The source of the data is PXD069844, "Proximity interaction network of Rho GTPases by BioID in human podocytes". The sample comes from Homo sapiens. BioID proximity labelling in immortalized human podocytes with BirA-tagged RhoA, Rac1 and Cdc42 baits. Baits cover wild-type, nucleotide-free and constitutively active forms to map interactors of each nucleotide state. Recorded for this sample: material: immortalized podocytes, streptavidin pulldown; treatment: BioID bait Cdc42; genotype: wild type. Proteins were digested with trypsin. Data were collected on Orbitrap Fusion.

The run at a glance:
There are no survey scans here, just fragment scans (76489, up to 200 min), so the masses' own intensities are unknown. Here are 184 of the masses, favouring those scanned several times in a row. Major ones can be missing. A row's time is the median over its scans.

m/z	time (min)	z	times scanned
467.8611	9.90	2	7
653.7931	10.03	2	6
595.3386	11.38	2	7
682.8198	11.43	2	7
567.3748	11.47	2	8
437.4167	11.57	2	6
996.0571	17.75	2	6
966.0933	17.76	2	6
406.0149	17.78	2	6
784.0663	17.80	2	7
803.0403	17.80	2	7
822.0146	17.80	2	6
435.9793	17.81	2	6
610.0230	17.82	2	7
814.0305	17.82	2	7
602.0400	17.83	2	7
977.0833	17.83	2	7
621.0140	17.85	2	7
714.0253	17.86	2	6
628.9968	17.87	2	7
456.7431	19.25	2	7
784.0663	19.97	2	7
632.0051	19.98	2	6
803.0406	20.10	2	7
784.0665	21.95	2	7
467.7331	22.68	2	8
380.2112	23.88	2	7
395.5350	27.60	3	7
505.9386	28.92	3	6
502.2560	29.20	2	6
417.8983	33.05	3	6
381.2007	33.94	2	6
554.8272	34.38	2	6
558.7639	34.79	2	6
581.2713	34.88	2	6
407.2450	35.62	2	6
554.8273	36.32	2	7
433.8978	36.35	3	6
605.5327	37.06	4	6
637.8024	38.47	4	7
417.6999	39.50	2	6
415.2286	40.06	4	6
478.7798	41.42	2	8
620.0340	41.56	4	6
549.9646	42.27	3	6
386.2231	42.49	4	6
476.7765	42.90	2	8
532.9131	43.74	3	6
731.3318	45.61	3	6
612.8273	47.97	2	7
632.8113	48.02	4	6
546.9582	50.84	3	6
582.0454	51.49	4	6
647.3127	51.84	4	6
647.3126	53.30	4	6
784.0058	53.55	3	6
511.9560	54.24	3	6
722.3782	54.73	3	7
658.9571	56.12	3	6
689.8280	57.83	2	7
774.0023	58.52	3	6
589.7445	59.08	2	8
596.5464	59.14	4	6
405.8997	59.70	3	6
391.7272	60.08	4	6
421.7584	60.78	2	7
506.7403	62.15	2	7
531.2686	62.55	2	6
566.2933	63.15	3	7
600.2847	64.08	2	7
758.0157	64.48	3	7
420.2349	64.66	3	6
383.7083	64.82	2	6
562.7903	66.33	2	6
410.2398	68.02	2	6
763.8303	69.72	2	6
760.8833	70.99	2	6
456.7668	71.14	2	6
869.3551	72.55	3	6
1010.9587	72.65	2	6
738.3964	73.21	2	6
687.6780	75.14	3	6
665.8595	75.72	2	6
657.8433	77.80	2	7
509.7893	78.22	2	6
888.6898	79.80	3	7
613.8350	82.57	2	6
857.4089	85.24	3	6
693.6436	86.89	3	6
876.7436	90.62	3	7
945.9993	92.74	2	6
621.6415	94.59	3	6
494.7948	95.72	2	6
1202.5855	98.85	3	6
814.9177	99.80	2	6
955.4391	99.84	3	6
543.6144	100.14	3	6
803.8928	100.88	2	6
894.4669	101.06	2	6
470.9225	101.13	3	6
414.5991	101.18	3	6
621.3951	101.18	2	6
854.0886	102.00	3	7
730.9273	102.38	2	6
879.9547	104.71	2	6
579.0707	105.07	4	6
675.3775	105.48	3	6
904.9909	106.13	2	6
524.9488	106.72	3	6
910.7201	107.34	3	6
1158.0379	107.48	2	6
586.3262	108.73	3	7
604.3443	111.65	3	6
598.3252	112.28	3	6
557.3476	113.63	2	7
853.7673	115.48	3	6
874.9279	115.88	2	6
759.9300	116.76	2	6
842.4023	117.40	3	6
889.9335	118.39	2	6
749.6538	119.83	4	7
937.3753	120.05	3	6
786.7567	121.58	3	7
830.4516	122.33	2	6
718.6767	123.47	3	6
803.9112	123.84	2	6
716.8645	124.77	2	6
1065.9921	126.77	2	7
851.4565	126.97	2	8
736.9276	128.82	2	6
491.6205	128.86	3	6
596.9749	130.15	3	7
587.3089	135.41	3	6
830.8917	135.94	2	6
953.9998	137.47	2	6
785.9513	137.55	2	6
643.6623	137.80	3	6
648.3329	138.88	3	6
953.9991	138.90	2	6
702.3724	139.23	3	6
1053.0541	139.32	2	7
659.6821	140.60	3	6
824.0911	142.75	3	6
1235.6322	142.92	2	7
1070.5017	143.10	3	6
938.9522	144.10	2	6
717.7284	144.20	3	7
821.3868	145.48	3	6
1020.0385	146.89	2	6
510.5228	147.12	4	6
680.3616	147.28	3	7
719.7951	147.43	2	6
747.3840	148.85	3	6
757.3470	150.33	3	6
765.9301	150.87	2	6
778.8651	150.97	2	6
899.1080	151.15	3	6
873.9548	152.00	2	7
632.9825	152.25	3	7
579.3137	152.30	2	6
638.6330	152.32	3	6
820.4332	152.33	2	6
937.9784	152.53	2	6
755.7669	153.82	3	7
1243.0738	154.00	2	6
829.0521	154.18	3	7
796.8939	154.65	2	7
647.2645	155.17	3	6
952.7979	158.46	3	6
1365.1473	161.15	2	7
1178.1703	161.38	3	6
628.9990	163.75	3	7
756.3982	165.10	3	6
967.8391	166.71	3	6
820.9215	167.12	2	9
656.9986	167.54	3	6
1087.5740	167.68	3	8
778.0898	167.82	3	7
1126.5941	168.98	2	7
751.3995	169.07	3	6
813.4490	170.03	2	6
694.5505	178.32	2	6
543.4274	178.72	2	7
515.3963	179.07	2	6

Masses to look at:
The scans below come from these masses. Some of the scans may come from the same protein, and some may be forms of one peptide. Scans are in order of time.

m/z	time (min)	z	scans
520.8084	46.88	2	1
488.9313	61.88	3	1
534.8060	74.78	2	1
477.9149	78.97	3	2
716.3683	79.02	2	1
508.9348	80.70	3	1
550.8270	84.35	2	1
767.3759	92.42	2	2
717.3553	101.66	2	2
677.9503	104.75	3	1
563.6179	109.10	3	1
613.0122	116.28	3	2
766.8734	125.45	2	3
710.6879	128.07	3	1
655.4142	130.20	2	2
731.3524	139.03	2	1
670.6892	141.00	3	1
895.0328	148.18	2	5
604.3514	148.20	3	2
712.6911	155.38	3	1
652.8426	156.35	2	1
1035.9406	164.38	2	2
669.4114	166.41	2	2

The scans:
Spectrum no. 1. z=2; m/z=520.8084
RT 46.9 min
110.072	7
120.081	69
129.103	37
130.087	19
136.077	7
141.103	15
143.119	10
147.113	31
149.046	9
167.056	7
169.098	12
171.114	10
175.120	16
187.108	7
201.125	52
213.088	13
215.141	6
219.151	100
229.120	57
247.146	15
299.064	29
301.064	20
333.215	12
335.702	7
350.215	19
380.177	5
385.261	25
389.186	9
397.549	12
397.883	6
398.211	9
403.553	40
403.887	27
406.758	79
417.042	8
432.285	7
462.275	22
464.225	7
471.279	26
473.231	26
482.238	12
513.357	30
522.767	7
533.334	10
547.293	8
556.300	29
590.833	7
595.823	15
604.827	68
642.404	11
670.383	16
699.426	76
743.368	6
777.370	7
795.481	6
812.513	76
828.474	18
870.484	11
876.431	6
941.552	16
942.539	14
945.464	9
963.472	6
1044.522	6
Rank 1: VELGEKPLR
How sure: 99%
Protein: Extended synaptotagmin-1 (ESYT1, Q9BSJ8)
Explained peaks:
- y1, 175.120
- y3, 385.261
- y4, 513.357
- y5, 642.404
- y6, 699.426
- y6(2+), 350.215
- y7, 812.513
- y7(2+), 406.758
- y8, 941.552
- y8(2+), 471.279
- b2, 229.120
- y7-NH3, 795.481
- y8-H2O(2+), 462.275
- a2, 201.125

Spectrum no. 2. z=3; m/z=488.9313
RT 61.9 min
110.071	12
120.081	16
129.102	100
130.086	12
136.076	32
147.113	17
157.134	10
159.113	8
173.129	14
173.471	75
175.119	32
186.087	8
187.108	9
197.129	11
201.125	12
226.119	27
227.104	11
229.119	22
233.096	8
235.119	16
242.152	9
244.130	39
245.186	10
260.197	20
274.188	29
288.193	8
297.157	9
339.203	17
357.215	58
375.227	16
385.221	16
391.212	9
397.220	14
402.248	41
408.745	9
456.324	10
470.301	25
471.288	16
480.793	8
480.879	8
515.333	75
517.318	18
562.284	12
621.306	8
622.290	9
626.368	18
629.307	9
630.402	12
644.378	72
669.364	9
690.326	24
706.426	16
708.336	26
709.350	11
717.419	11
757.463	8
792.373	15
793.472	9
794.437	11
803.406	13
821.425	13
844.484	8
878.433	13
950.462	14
Rank 1: K[+27.9949]PHTESLELQVR
How sure: 55%
Could also be: [+27.9949]-KPHTESLELQVR 20%; KPHT[+27.9949]ESLELQVR 5%; none of these 20%
Localization is not certain.
Protein: Extended synaptotagmin-1 (ESYT1, Q9BSJ8)
Explained peaks under the best match:
- y1, 175.119
- y2, 274.188
- y3, 402.248
- y4, 515.333
- y5, 644.378
- y6, 757.463
- y7, 844.484
- b3, 391.212
- b5, 621.306
- b6, 708.336
- b7, 821.425
- b8, 950.462
- y3-NH3, 385.221
- y5-H2O, 626.368
- b6-H2O, 690.326
- b7-H2O, 803.406
- a1, 129.102
- SL-CO internal, 173.129
- SL internal, 201.125
- PH internal, 235.119
- LQ internal, 242.152
- imm H, 110.071

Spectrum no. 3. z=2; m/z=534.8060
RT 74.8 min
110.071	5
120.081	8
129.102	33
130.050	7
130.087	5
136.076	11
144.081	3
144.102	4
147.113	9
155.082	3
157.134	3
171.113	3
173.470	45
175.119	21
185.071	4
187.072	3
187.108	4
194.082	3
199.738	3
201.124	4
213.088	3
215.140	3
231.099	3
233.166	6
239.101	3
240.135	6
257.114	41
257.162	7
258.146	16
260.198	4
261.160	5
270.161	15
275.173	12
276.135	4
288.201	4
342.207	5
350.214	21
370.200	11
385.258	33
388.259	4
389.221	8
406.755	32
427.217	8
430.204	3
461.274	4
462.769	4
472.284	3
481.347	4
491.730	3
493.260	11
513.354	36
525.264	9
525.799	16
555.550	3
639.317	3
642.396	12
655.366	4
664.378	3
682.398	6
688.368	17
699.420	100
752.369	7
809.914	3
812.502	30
Relative to scan 1, the neutral mass is about 28.00 Da heavier. Shared peaks include scan 1's y1, y3, y4, y5, y6, y6(2+), y7 and y7(2+). Shifted by that mass: scan 1's b2 to 257.114.
Rank 1: [+27.9949]-VELGEKPLR
How sure: 85%
Could also be: none of these 15%
Protein: Extended synaptotagmin-1 (ESYT1, Q9BSJ8)
Explained peaks:
- y1, 175.119
- y2, 288.201
- y3, 385.258
- y4, 513.354
- y5, 642.396
- y6, 699.420
- y6(2+), 350.214
- y7, 812.502
- y7(2+), 406.755
- b2, 257.114
- b3, 370.200
- b4, 427.217
- y6-NH3, 682.398
- y8-NH3(2+), 462.769
- b2-H2O, 239.101
- a3, 342.207
- precursor-H2O(2+), 525.799
- LG internal, 171.113
- GE internal, 187.072
- EK-H2O internal, 240.135
- EK internal, 258.146

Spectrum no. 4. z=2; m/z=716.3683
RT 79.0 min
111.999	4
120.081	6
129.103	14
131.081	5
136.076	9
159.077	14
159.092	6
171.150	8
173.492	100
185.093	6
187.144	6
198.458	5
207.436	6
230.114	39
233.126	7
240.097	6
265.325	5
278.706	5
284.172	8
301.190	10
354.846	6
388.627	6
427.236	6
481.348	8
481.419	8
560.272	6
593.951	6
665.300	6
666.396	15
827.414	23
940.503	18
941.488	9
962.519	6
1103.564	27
Rank 1: TGAVYLC[+58.0055]PLTAHK
How sure: 99%
Protein: Integrin alpha-3 (ITGA3, P26006)
Explained peaks:
- y2, 284.172
- y6, 666.396
- y7, 827.414
- y8, 940.503
- y9, 1103.564
- b2, 159.077
- b3, 230.114
- y1-H2O, 129.103
- a2, 131.081
- imm Y, 136.076

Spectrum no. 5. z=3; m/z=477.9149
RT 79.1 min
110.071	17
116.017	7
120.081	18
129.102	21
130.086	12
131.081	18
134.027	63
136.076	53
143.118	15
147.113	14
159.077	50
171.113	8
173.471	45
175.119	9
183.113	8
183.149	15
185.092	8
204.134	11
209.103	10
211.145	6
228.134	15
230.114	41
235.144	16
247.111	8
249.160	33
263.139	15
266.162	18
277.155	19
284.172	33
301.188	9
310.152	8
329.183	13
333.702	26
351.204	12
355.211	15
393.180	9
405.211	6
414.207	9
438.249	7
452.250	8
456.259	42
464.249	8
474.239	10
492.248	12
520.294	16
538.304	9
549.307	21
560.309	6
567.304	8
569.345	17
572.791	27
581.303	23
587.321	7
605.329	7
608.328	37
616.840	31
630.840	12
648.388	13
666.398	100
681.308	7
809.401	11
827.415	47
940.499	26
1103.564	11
Same neutral mass as scan 4, at another charge and at about the same time. Shared peaks include scan 4's b2, b3, y2, y6, y7, y8 and y9.
Rank 1: TGAVYLC[+58.0055]PLTAHK
How sure: 99%
Protein: Integrin alpha-3 (ITGA3, P26006)
Explained peaks:
- y1, 147.113
- y2, 284.172
- y3, 355.211
- y4, 456.259
- y5, 569.345
- y6, 666.398
- y6(2+), 333.702
- y7, 827.415
- y7(2+), 414.207
- y8, 940.499
- y9, 1103.564
- b2, 159.077
- b3, 230.114
- b4, 329.183
- b5, 492.248
- b6, 605.329
- y1-H2O, 129.102
- y1-NH3, 130.086
- y2-H2O, 266.162
- y4-H2O, 438.249
- y6-H2O, 648.388
- y7-H2O, 809.401
- b5-H2O, 474.239
- b6-H2O, 587.321
- a2, 131.081
- a4, 301.188
- a5, 464.249
- AV-CO internal, 143.118
- AV internal, 171.113
- PL-CO internal, 183.149
- AH internal, 209.103
- PL internal, 211.145
- GAV internal, 228.134
- VY-CO internal, 235.144
- YL-CO internal, 249.160
- VY internal, 263.139
- YL internal, 277.155
- TAH internal, 310.152
- PLTAH internal, 520.294
- imm H, 110.071
- imm Y, 136.076

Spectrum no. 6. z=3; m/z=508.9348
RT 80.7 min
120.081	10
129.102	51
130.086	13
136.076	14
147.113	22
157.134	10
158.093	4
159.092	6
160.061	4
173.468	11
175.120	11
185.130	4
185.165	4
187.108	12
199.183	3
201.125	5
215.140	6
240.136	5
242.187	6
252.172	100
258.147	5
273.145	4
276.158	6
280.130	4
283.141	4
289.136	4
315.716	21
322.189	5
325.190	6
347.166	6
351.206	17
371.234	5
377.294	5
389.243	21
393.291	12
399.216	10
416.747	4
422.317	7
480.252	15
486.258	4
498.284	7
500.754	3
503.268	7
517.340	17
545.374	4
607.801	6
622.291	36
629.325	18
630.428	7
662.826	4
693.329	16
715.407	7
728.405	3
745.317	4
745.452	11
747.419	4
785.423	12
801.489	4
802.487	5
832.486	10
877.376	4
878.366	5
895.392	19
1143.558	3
Rank 1: KT[+27.9949]GSYGALAEITASK
How sure: 15%
Could also be: [+27.9949]-KTGSYGALAEITASK 10%; none of these 75%
Localization is not certain.
Protein: Protein phosphatase 1 regulatory subunit 12A (PPP1R12A, O14974), if the peptide is right
Explained peaks under the best match:
- y1, 147.113
- y8, 832.486
- y8(2+), 416.747
- b2, 258.147
- b5(2+), 283.141
- b6, 622.291
- b7, 693.329
- b7(2+), 347.166
- y1-H2O, 129.102
- y1-NH3, 130.086
- b2-H2O, 240.136
- precursor-NH3(3+), 503.268
- imm Y, 136.076

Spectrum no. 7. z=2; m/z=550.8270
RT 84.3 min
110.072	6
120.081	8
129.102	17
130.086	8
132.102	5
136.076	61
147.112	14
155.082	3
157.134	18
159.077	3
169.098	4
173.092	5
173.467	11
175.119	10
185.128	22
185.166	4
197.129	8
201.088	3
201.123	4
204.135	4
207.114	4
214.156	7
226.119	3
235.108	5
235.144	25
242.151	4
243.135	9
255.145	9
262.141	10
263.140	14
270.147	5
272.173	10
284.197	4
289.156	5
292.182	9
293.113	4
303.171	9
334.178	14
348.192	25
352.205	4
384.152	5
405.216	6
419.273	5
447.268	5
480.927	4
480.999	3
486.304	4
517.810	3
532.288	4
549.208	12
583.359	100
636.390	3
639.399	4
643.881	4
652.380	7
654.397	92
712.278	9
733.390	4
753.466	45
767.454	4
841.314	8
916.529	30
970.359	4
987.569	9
Rank 1: LAYVAPTIPR
How sure: 99%
Protein: Protein phosphatase 1 regulatory subunit 12A (PPP1R12A, O14974)
Explained peaks:
- y1, 175.119
- y2, 272.173
- y4, 486.304
- y5, 583.359
- y5(2+), 292.182
- y6, 654.397
- y7, 753.466
- y8, 916.529
- y9, 987.569
- b2, 185.128
- b3, 348.192
- b4, 447.268
- y2-NH3, 255.145
- y6-H2O, 636.390
- a2, 157.134
- AP internal, 169.098
- AY-CO internal, 207.114
- AY internal, 235.108
- YV-CO internal, 235.144
- YV internal, 263.140
- APT internal, 270.147
- AYV internal, 334.178
- AYVA internal, 405.216
- imm Y, 136.076

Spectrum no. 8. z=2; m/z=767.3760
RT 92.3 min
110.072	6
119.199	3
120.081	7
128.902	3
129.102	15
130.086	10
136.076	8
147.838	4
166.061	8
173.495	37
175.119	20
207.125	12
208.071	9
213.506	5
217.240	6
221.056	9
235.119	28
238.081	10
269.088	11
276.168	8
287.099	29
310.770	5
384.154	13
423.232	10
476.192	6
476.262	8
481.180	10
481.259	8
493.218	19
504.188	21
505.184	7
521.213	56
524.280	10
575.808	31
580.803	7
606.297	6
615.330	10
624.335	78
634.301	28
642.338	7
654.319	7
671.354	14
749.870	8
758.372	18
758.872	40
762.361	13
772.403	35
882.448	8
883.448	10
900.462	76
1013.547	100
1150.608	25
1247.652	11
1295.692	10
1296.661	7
Rank 1: [+27.9949]-GSNPHLQTFTFTR
How sure: 85%
Could also be: none of these 15%
Protein: Extended synaptotagmin-1 (ESYT1, Q9BSJ8)
Explained peaks:
- y1, 175.119
- y2, 276.168
- y3, 423.232
- y4, 524.280
- y5, 671.354
- y6, 772.403
- y7, 900.462
- y8, 1013.547
- y9, 1150.608
- y9(2+), 575.808
- y10, 1247.652
- y10(2+), 624.335
- b3, 287.099
- b4, 384.154
- b5, 521.213
- b6, 634.301
- b7, 762.361
- y5-NH3, 654.319
- y7-H2O, 882.448
- y7-NH3, 883.448
- y10-H2O(2+), 615.330
- b3-H2O, 269.088
- b5-NH3, 504.188
- a5, 493.218
- precursor-H2O(2+), 758.372
- precursor-NH3(2+), 758.872
- PH-CO internal, 207.125
- PH internal, 235.119
- PHLQ internal, 476.262
- imm H, 110.072
- imm F, 120.081

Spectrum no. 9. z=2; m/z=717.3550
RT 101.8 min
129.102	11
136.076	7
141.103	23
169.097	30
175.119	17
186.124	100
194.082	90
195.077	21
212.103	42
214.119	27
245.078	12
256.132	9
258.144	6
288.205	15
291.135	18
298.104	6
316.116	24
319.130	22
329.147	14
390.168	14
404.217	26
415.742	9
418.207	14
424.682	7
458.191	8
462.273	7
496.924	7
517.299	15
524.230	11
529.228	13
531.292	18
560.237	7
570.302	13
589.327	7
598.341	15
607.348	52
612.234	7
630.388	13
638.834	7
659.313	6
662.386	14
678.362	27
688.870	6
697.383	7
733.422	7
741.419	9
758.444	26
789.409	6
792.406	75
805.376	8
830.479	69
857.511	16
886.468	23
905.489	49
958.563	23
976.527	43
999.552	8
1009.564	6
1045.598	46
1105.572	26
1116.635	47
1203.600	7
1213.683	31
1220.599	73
Rank 1: NVDEAINFINER
How sure: 99%
Protein: Aldehyde dehydrogenase family 3 member A2 (ALDH3A2, P51648)
Explained peaks:
- y1, 175.119
- y3, 418.207
- y4, 531.292
- y5, 678.362
- y6, 792.406
- y7, 905.489
- y8, 976.527
- y9, 1105.572
- y10, 1220.599
- b2, 214.119
- b3, 329.147
- b4, 458.191
- b5, 529.228
- a2, 186.124
- DEA-H2O internal, 298.104
- DEA internal, 316.116

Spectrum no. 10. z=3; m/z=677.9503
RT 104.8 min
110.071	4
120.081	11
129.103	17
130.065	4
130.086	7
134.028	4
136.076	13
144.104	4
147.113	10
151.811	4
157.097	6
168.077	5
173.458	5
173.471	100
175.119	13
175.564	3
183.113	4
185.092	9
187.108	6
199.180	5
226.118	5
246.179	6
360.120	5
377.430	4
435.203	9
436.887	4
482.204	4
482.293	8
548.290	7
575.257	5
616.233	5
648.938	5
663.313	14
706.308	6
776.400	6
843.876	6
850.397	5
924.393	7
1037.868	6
Rank 1: SPC[+58.0055]YIDKDC[+58.0055]DLDIVC[+58.0055]R
How sure: 90%
Protein: Aldehyde dehydrogenase family 3 member A2 (ALDH3A2, P51648)
Explained peaks:
- y1, 175.119
- y3, 435.203
- y4, 548.290
- y5, 663.313
- y6, 776.400
- y13(2+), 843.876
- y14(2+), 924.393
- y15(3+), 648.938
- b2, 185.092
- a2, 157.097
- imm Y, 136.076

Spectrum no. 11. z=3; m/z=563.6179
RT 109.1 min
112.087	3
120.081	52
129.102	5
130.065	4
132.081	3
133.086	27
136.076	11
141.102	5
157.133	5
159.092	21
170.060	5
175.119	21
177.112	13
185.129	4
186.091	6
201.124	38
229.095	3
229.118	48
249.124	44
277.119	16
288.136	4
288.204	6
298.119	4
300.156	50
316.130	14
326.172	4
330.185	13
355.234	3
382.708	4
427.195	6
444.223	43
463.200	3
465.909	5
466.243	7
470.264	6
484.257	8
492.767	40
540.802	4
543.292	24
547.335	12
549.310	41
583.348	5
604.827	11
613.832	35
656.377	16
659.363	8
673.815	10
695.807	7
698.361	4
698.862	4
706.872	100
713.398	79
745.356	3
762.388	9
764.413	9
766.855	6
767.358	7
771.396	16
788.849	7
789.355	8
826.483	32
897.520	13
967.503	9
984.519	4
Rank 1: FEWELPLDEAQRR
How sure: 99%
Protein: Extended synaptotagmin-1 (ESYT1, Q9BSJ8)
Explained peaks:
- y1, 175.119
- y5, 659.363
- y5(2+), 330.185
- y8, 984.519
- y8(2+), 492.767
- y9(2+), 549.310
- y10(2+), 613.832
- y11(2+), 706.872
- y12(2+), 771.396
- b2, 277.119
- b3, 463.200
- y8-NH3, 967.503
- y8-NH3(2+), 484.257
- y9-NH3(2+), 540.802
- y10-H2O(2+), 604.827
- y11-NH3(2+), 698.361
- y12-H2O(2+), 762.388
- a2, 249.124
- LD-CO internal, 201.124
- LD internal, 229.118
- EW-CO internal, 288.136
- EW-H2O internal, 298.119
- EW internal, 316.130
- PLD internal, 326.172
- imm R-NH3, 112.087
- imm F, 120.081
- imm W, 159.092
- y11-NH3(2+) iso1, 698.862

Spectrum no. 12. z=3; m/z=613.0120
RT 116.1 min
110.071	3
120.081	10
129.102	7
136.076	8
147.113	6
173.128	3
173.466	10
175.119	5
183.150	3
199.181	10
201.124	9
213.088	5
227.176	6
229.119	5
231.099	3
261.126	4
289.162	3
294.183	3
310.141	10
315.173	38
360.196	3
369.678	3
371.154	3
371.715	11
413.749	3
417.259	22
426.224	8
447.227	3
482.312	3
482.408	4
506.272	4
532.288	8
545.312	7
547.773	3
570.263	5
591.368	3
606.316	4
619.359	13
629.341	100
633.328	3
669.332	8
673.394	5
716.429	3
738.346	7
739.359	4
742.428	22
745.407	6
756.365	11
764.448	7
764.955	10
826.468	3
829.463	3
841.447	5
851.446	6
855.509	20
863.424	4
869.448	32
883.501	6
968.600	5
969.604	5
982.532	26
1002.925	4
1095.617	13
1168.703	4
Rank 1: PPDPYVSLLLLPDKNR
How sure: 99%
Protein: Extended synaptotagmin-1 (ESYT1, Q9BSJ8)
Explained peaks:
- y1, 175.119
- y2, 289.162
- y3, 417.259
- y4, 532.288
- y5, 629.341
- y5(2+), 315.173
- y6, 742.428
- y6(2+), 371.715
- y7, 855.509
- y8, 968.600
- y10, 1168.703
- y13(2+), 764.448
- b3, 310.141
- b5, 570.263
- b6, 669.332
- b7, 756.365
- b8, 869.448
- b9, 982.532
- b10, 1095.617
- b7-H2O, 738.346
- b8-H2O, 851.446
- a8, 841.447
- SL-CO internal, 173.128
- LL-CO internal, 199.181
- SL internal, 201.124
- PD internal, 213.088
- LL internal, 227.176
- PY internal, 261.126
- PYV internal, 360.196
- PYVS internal, 447.227
- PYVSLL internal, 673.394
- imm Y, 136.076
- y13(2+) iso1, 764.955
- y8 iso1, 969.604

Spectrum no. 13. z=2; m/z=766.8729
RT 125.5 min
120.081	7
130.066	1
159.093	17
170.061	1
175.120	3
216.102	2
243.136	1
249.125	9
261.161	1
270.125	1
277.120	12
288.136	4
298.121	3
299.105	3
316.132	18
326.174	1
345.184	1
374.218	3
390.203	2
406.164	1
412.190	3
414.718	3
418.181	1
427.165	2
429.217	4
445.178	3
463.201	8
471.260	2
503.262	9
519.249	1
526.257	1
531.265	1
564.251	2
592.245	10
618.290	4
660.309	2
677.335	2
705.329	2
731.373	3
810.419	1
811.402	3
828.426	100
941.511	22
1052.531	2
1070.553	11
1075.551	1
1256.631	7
Against scan 11, the neutral mass is about 156.10 Da lighter. Recurring here: scan 11's b2, b3 and y1. Moved by the same mass, divided by the ion's charge: scan 11's y5 to 503.262 (y4 here), y8 to 828.426 (y7 here), y8(2+) to 414.718 (y7(2+) here), y9(2+) to 471.260 (y8(2+) here).
Rank 1: FEWELPLDEAQR
How sure: 99%
Protein: Extended synaptotagmin-1 (ESYT1, Q9BSJ8)
Explained peaks:
- y1, 175.120
- y3, 374.218
- y4, 503.262
- y5, 618.290
- y6, 731.373
- y7, 828.426
- y7(2+), 414.718
- y8, 941.511
- y8(2+), 471.260
- y9, 1070.553
- y10, 1256.631
- b2, 277.120
- b3, 463.201
- b4, 592.245
- b5, 705.329
- y7-H2O, 810.419
- y7-NH3, 811.402
- a2, 249.125
- a4, 564.251
- a5, 677.335
- EL internal, 243.136
- EW-CO internal, 288.136
- EW-H2O internal, 298.121
- EW internal, 316.132
- PLD internal, 326.174
- EWE-H2O internal, 427.165
- WEL internal, 429.217
- EWE internal, 445.178
- PLDEA internal, 526.257
- imm F, 120.081
- imm W, 159.093

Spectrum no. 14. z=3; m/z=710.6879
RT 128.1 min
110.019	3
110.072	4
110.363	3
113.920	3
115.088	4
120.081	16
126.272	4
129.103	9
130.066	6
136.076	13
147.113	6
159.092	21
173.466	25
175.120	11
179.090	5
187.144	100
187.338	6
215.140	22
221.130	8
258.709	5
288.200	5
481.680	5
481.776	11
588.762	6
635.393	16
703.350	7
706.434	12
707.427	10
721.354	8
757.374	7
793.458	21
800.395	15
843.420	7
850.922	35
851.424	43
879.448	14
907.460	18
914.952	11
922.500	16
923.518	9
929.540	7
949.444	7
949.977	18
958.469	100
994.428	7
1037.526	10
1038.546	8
Rank 1: no peptide assigned

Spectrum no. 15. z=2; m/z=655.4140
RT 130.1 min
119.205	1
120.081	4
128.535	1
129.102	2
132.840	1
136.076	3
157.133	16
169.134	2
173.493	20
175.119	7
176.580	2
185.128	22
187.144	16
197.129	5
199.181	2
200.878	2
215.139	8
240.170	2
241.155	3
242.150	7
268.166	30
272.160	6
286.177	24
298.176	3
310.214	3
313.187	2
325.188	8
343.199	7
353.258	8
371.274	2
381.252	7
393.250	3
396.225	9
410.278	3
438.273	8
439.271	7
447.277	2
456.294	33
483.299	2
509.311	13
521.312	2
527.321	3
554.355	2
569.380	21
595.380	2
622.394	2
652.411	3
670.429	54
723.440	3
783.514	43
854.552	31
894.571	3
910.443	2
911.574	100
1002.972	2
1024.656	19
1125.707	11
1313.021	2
Rank 1: ALTLGALTLPLAR
How sure: 99%
Protein: Extended synaptotagmin-1 (ESYT1, Q9BSJ8)
Explained peaks:
- y1, 175.119
- y4, 456.294
- y5, 569.380
- y6, 670.429
- y7, 783.514
- y9, 911.574
- y10, 1024.656
- y11, 1125.707
- b2, 185.128
- b3, 286.177
- b6, 527.321
- y4-NH3, 439.271
- y6-H2O, 652.411
- y11-H2O(2+), 554.355
- b3-H2O, 268.166
- b4-H2O, 381.252
- b5-H2O, 438.273
- b6-H2O, 509.311
- b7-H2O, 622.394
- b8-H2O, 723.440
- a2, 157.133
- LT-CO internal, 187.144
- LT-H2O internal, 197.129
- LT internal, 215.139
- LGA internal, 242.150
- TLG internal, 272.160
- TLGA internal, 343.199

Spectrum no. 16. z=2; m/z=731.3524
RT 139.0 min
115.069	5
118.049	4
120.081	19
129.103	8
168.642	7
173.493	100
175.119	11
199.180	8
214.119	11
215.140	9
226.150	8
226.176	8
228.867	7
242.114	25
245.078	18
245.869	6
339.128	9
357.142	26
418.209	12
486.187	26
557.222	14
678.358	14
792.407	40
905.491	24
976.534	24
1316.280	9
Against scan 9, the neutral mass is about 27.99 Da heavier. The peaks in common include that scan's y1, y3, y5, y6, y7 and y8. Shifted by that mass: that scan's b2 to 242.114, b3 to 357.142, b4 to 486.187, b5 to 557.222.
Rank 1: [+27.9949]-NVDEAINFINER
How sure: 90%
Protein: Aldehyde dehydrogenase family 3 member A2 (ALDH3A2, P51648)
Explained peaks:
- y1, 175.119
- y3, 418.209
- y5, 678.358
- y6, 792.407
- y7, 905.491
- y8, 976.534
- b2, 242.114
- b3, 357.142
- b4, 486.187
- b5, 557.222
- b3-H2O, 339.128
- a2, 214.119
- DE internal, 245.078
- imm F, 120.081

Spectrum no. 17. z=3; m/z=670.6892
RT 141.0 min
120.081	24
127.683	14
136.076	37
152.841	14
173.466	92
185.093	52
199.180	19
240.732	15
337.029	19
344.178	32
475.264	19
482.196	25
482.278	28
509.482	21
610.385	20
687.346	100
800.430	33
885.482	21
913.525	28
Rank 1: DPPDPYVSLLLLPDK[+58.0055]NR
How sure: 40%
Could also be: none of these 60%
Protein: Extended synaptotagmin-1 (ESYT1, Q9BSJ8), if the peptide is right
Explained peaks:
- y3, 475.264
- y5, 687.346
- y5(2+), 344.178
- y6, 800.430
- y7, 913.525
- a2, 185.093
- imm Y, 136.076

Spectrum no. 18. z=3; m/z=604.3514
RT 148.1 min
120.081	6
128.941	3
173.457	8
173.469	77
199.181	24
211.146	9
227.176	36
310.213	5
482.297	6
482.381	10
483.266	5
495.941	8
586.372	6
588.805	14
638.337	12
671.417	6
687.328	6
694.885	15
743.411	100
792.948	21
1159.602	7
Rank 1: LLVPLVPDLQDVAQLR with a sodium ion in place of a proton (+21.982 Da); the site is not settled
How sure: 40%
Could also be: none of these 60%
Protein: Extended synaptotagmin-1 (ESYT1, Q9BSJ8), if the peptide is right
Explained peaks:
- y5, 586.372
- y10(2+), 588.805
- y11(2+), 638.337
- y12(2+), 694.885
- y13(2+), 743.411
- y13(3+), 495.941
- y14(2+), 792.948
- b2, 227.176
- a2, 199.181
- PL internal, 211.146
- LVP internal, 310.213

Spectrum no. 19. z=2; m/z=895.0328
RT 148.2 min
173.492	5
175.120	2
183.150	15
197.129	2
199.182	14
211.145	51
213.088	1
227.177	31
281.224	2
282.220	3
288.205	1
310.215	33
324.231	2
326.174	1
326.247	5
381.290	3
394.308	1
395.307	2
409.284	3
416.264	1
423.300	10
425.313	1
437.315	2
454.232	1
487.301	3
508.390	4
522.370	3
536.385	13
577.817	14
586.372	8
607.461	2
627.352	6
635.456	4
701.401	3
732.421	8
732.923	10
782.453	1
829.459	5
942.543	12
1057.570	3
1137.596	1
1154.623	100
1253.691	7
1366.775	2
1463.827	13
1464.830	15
Rank 1: LLVPLVPDLQDVAQLR
How sure: 99%
Protein: Extended synaptotagmin-1 (ESYT1, Q9BSJ8)
Explained peaks:
- y1, 175.120
- y2, 288.205
- y3, 416.264
- y4, 487.301
- y5, 586.372
- y6, 701.401
- y7, 829.459
- y8, 942.543
- y9, 1057.570
- y10, 1154.623
- y10(2+), 577.817
- y11, 1253.691
- y11(2+), 627.352
- y12, 1366.775
- y13, 1463.827
- y13(2+), 732.421
- b2, 227.177
- b3, 326.247
- b4, 423.300
- b5, 536.385
- b6, 635.456
- y10-NH3, 1137.596
- a2, 199.182
- a4, 395.307
- a5, 508.390
- a6, 607.461
- PL-CO internal, 183.150
- VP internal, 197.129
- PL internal, 211.145
- PD internal, 213.088
- LVP internal, 310.215
- PDL internal, 326.174
- VPLV internal, 409.284
- PDLQ internal, 454.232
- y13(2+) iso1, 732.923
- y13 iso1, 1464.830

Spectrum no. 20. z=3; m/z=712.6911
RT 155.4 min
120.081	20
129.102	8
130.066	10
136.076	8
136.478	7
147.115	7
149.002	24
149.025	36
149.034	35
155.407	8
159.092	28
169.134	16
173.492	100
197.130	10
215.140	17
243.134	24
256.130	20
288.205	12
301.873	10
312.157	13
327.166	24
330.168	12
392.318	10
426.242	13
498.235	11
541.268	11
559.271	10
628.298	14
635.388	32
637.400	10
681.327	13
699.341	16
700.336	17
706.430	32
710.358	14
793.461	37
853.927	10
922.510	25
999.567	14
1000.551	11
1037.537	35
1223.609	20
Rank 1: TIS[+27.9949]QTSAPVWDESASFLIR
How sure: 50%
Could also be: [+27.9949]-TISQTSAPVWDESASFLIR 30%; T[+27.9949]ISQTSAPVWDESASFLIR 5%; none of these 15%
Localization is not certain.
Protein: Extended synaptotagmin-1 (ESYT1, Q9BSJ8)
Explained peaks under the best match:
- y2, 288.205
- y5, 635.388
- y6, 706.430
- y7, 793.461
- y8, 922.510
- y9, 1037.537
- y10, 1223.609
- y12(2+), 710.358
- b2, 215.140
- b3, 330.168
- b5, 559.271
- b2-H2O, 197.130
- b3-H2O, 312.157
- b5-H2O, 541.268
- b6-H2O, 628.298
- b7-H2O, 699.341
- SAP internal, 256.130
- PVWD internal, 498.235
- imm F, 120.081
- imm W, 159.092

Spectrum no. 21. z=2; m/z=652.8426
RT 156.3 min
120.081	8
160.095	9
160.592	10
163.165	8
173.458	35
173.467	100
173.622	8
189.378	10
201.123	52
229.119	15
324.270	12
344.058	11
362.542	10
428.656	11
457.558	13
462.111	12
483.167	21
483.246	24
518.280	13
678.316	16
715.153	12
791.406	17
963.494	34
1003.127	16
Rank 1: DILTAIAADLC[+58.0055]K
How sure: 90%
Protein: Aldehyde dehydrogenase family 3 member A2 (ALDH3A2, P51648)
Explained peaks:
- y6, 678.316
- y7, 791.406
- y9, 963.494
- b2, 229.119
- a2, 201.123

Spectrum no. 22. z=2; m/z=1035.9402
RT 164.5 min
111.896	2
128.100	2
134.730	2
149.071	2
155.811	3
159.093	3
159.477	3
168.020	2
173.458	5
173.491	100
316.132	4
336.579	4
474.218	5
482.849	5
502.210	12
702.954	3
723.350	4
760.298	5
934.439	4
Rank 1: [-17.0265]-QGFWEEFETLQQQEC[+58.0055]K
How sure: 90%
Protein: Tyrosine-protein phosphatase non-receptor type 11 (PTPN11, Q06124)
Explained peaks:
- y7, 934.439
- b3, 316.132
- b4, 502.210
- b6, 760.298
- imm W, 159.093

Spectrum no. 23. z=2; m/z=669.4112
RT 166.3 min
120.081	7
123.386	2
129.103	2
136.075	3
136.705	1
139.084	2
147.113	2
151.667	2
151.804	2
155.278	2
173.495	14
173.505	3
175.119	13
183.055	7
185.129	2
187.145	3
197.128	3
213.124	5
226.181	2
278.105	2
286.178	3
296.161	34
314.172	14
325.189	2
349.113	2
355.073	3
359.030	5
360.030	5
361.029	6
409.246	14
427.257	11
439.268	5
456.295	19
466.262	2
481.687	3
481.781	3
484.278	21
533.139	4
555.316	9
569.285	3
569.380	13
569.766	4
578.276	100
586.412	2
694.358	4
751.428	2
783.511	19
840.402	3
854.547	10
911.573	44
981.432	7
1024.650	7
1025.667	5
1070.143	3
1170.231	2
Compared with scan 15, the neutral mass is about 27.99 Da heavier. Shared peaks include scan 15's y1, y4, y5, y7, y9 and y10. Moved by the same mass: scan 15's b2 to 213.124, b3 to 314.172, b6 to 555.316.
Rank 1: [+27.9949]-ALTLGALTLPLAR
How sure: 85%
Could also be: none of these 15%
Protein: Extended synaptotagmin-1 (ESYT1, Q9BSJ8)
Explained peaks:
- y1, 175.119
- y4, 456.295
- y5, 569.380
- y7, 783.511
- y8, 854.547
- y9, 911.573
- y10, 1024.650
- b2, 213.124
- b3, 314.172
- b4, 427.257
- b5, 484.278
- b6, 555.316
- y4-NH3, 439.268
- b3-H2O, 296.161
- b4-H2O, 409.246
- a2, 185.129
- a3, 286.178

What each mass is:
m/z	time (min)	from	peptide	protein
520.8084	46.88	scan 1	VELGEKPLR	ESYT1
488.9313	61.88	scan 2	K[+27.9949]PHTESLELQVR (site uncertain)	ESYT1
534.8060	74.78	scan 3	[+27.9949]-VELGEKPLR	ESYT1
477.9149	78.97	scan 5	TGAVYLC[+58.0055]PLTAHK	ITGA3
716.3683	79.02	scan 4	TGAVYLC[+58.0055]PLTAHK	ITGA3
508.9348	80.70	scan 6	KT[+27.9949]GSYGALAEITASK (only a guess)	PPP1R12A, if the peptide is right
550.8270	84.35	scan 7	LAYVAPTIPR	PPP1R12A
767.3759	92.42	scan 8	[+27.9949]-GSNPHLQTFTFTR	ESYT1
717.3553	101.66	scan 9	NVDEAINFINER	ALDH3A2
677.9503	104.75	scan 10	SPC[+58.0055]YIDKDC[+58.0055]DLDIVC[+58.0055]R	ALDH3A2
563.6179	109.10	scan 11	FEWELPLDEAQRR	ESYT1
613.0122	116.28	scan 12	PPDPYVSLLLLPDKNR	ESYT1
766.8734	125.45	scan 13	FEWELPLDEAQR	ESYT1
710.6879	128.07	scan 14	unlabelled	-
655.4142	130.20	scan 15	ALTLGALTLPLAR	ESYT1
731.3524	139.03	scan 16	[+27.9949]-NVDEAINFINER	ALDH3A2
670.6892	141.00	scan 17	DPPDPYVSLLLLPDK[+58.0055]NR (only a guess)	ESYT1, if the peptide is right
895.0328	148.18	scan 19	LLVPLVPDLQDVAQLR	ESYT1
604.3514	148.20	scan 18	LLVPLVPDLQDVAQLR with a sodium ion in place of a proton (+21.982 Da) (unlocalised) (only a guess)	ESYT1, if the peptide is right
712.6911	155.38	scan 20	TIS[+27.9949]QTSAPVWDESASFLIR (site uncertain)	ESYT1
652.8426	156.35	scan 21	DILTAIAADLC[+58.0055]K	ALDH3A2
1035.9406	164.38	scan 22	[-17.0265]-QGFWEEFETLQQQEC[+58.0055]K	PTPN11
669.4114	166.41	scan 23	[+27.9949]-ALTLGALTLPLAR	ESYT1

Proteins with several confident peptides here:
- Scans 1, 2, 3, 8, 11, 12, 13, 15, 19, 20 and 23: 9 peptides of Extended synaptotagmin-1 (ESYT1, Q9BSJ8). These scans cover residues 171-192, 308-323, 551-563, 836-866, 1005-1020 and 1041-1053 of its 1104 residues. Scans 17 and 18 may belong here too.
- Scans 9, 10, 16 and 21: 3 peptides of Aldehyde dehydrogenase family 3 member A2 (ALDH3A2, P51648). These scans cover residues 40-51, 212-227 and 344-355 of its 485 residues.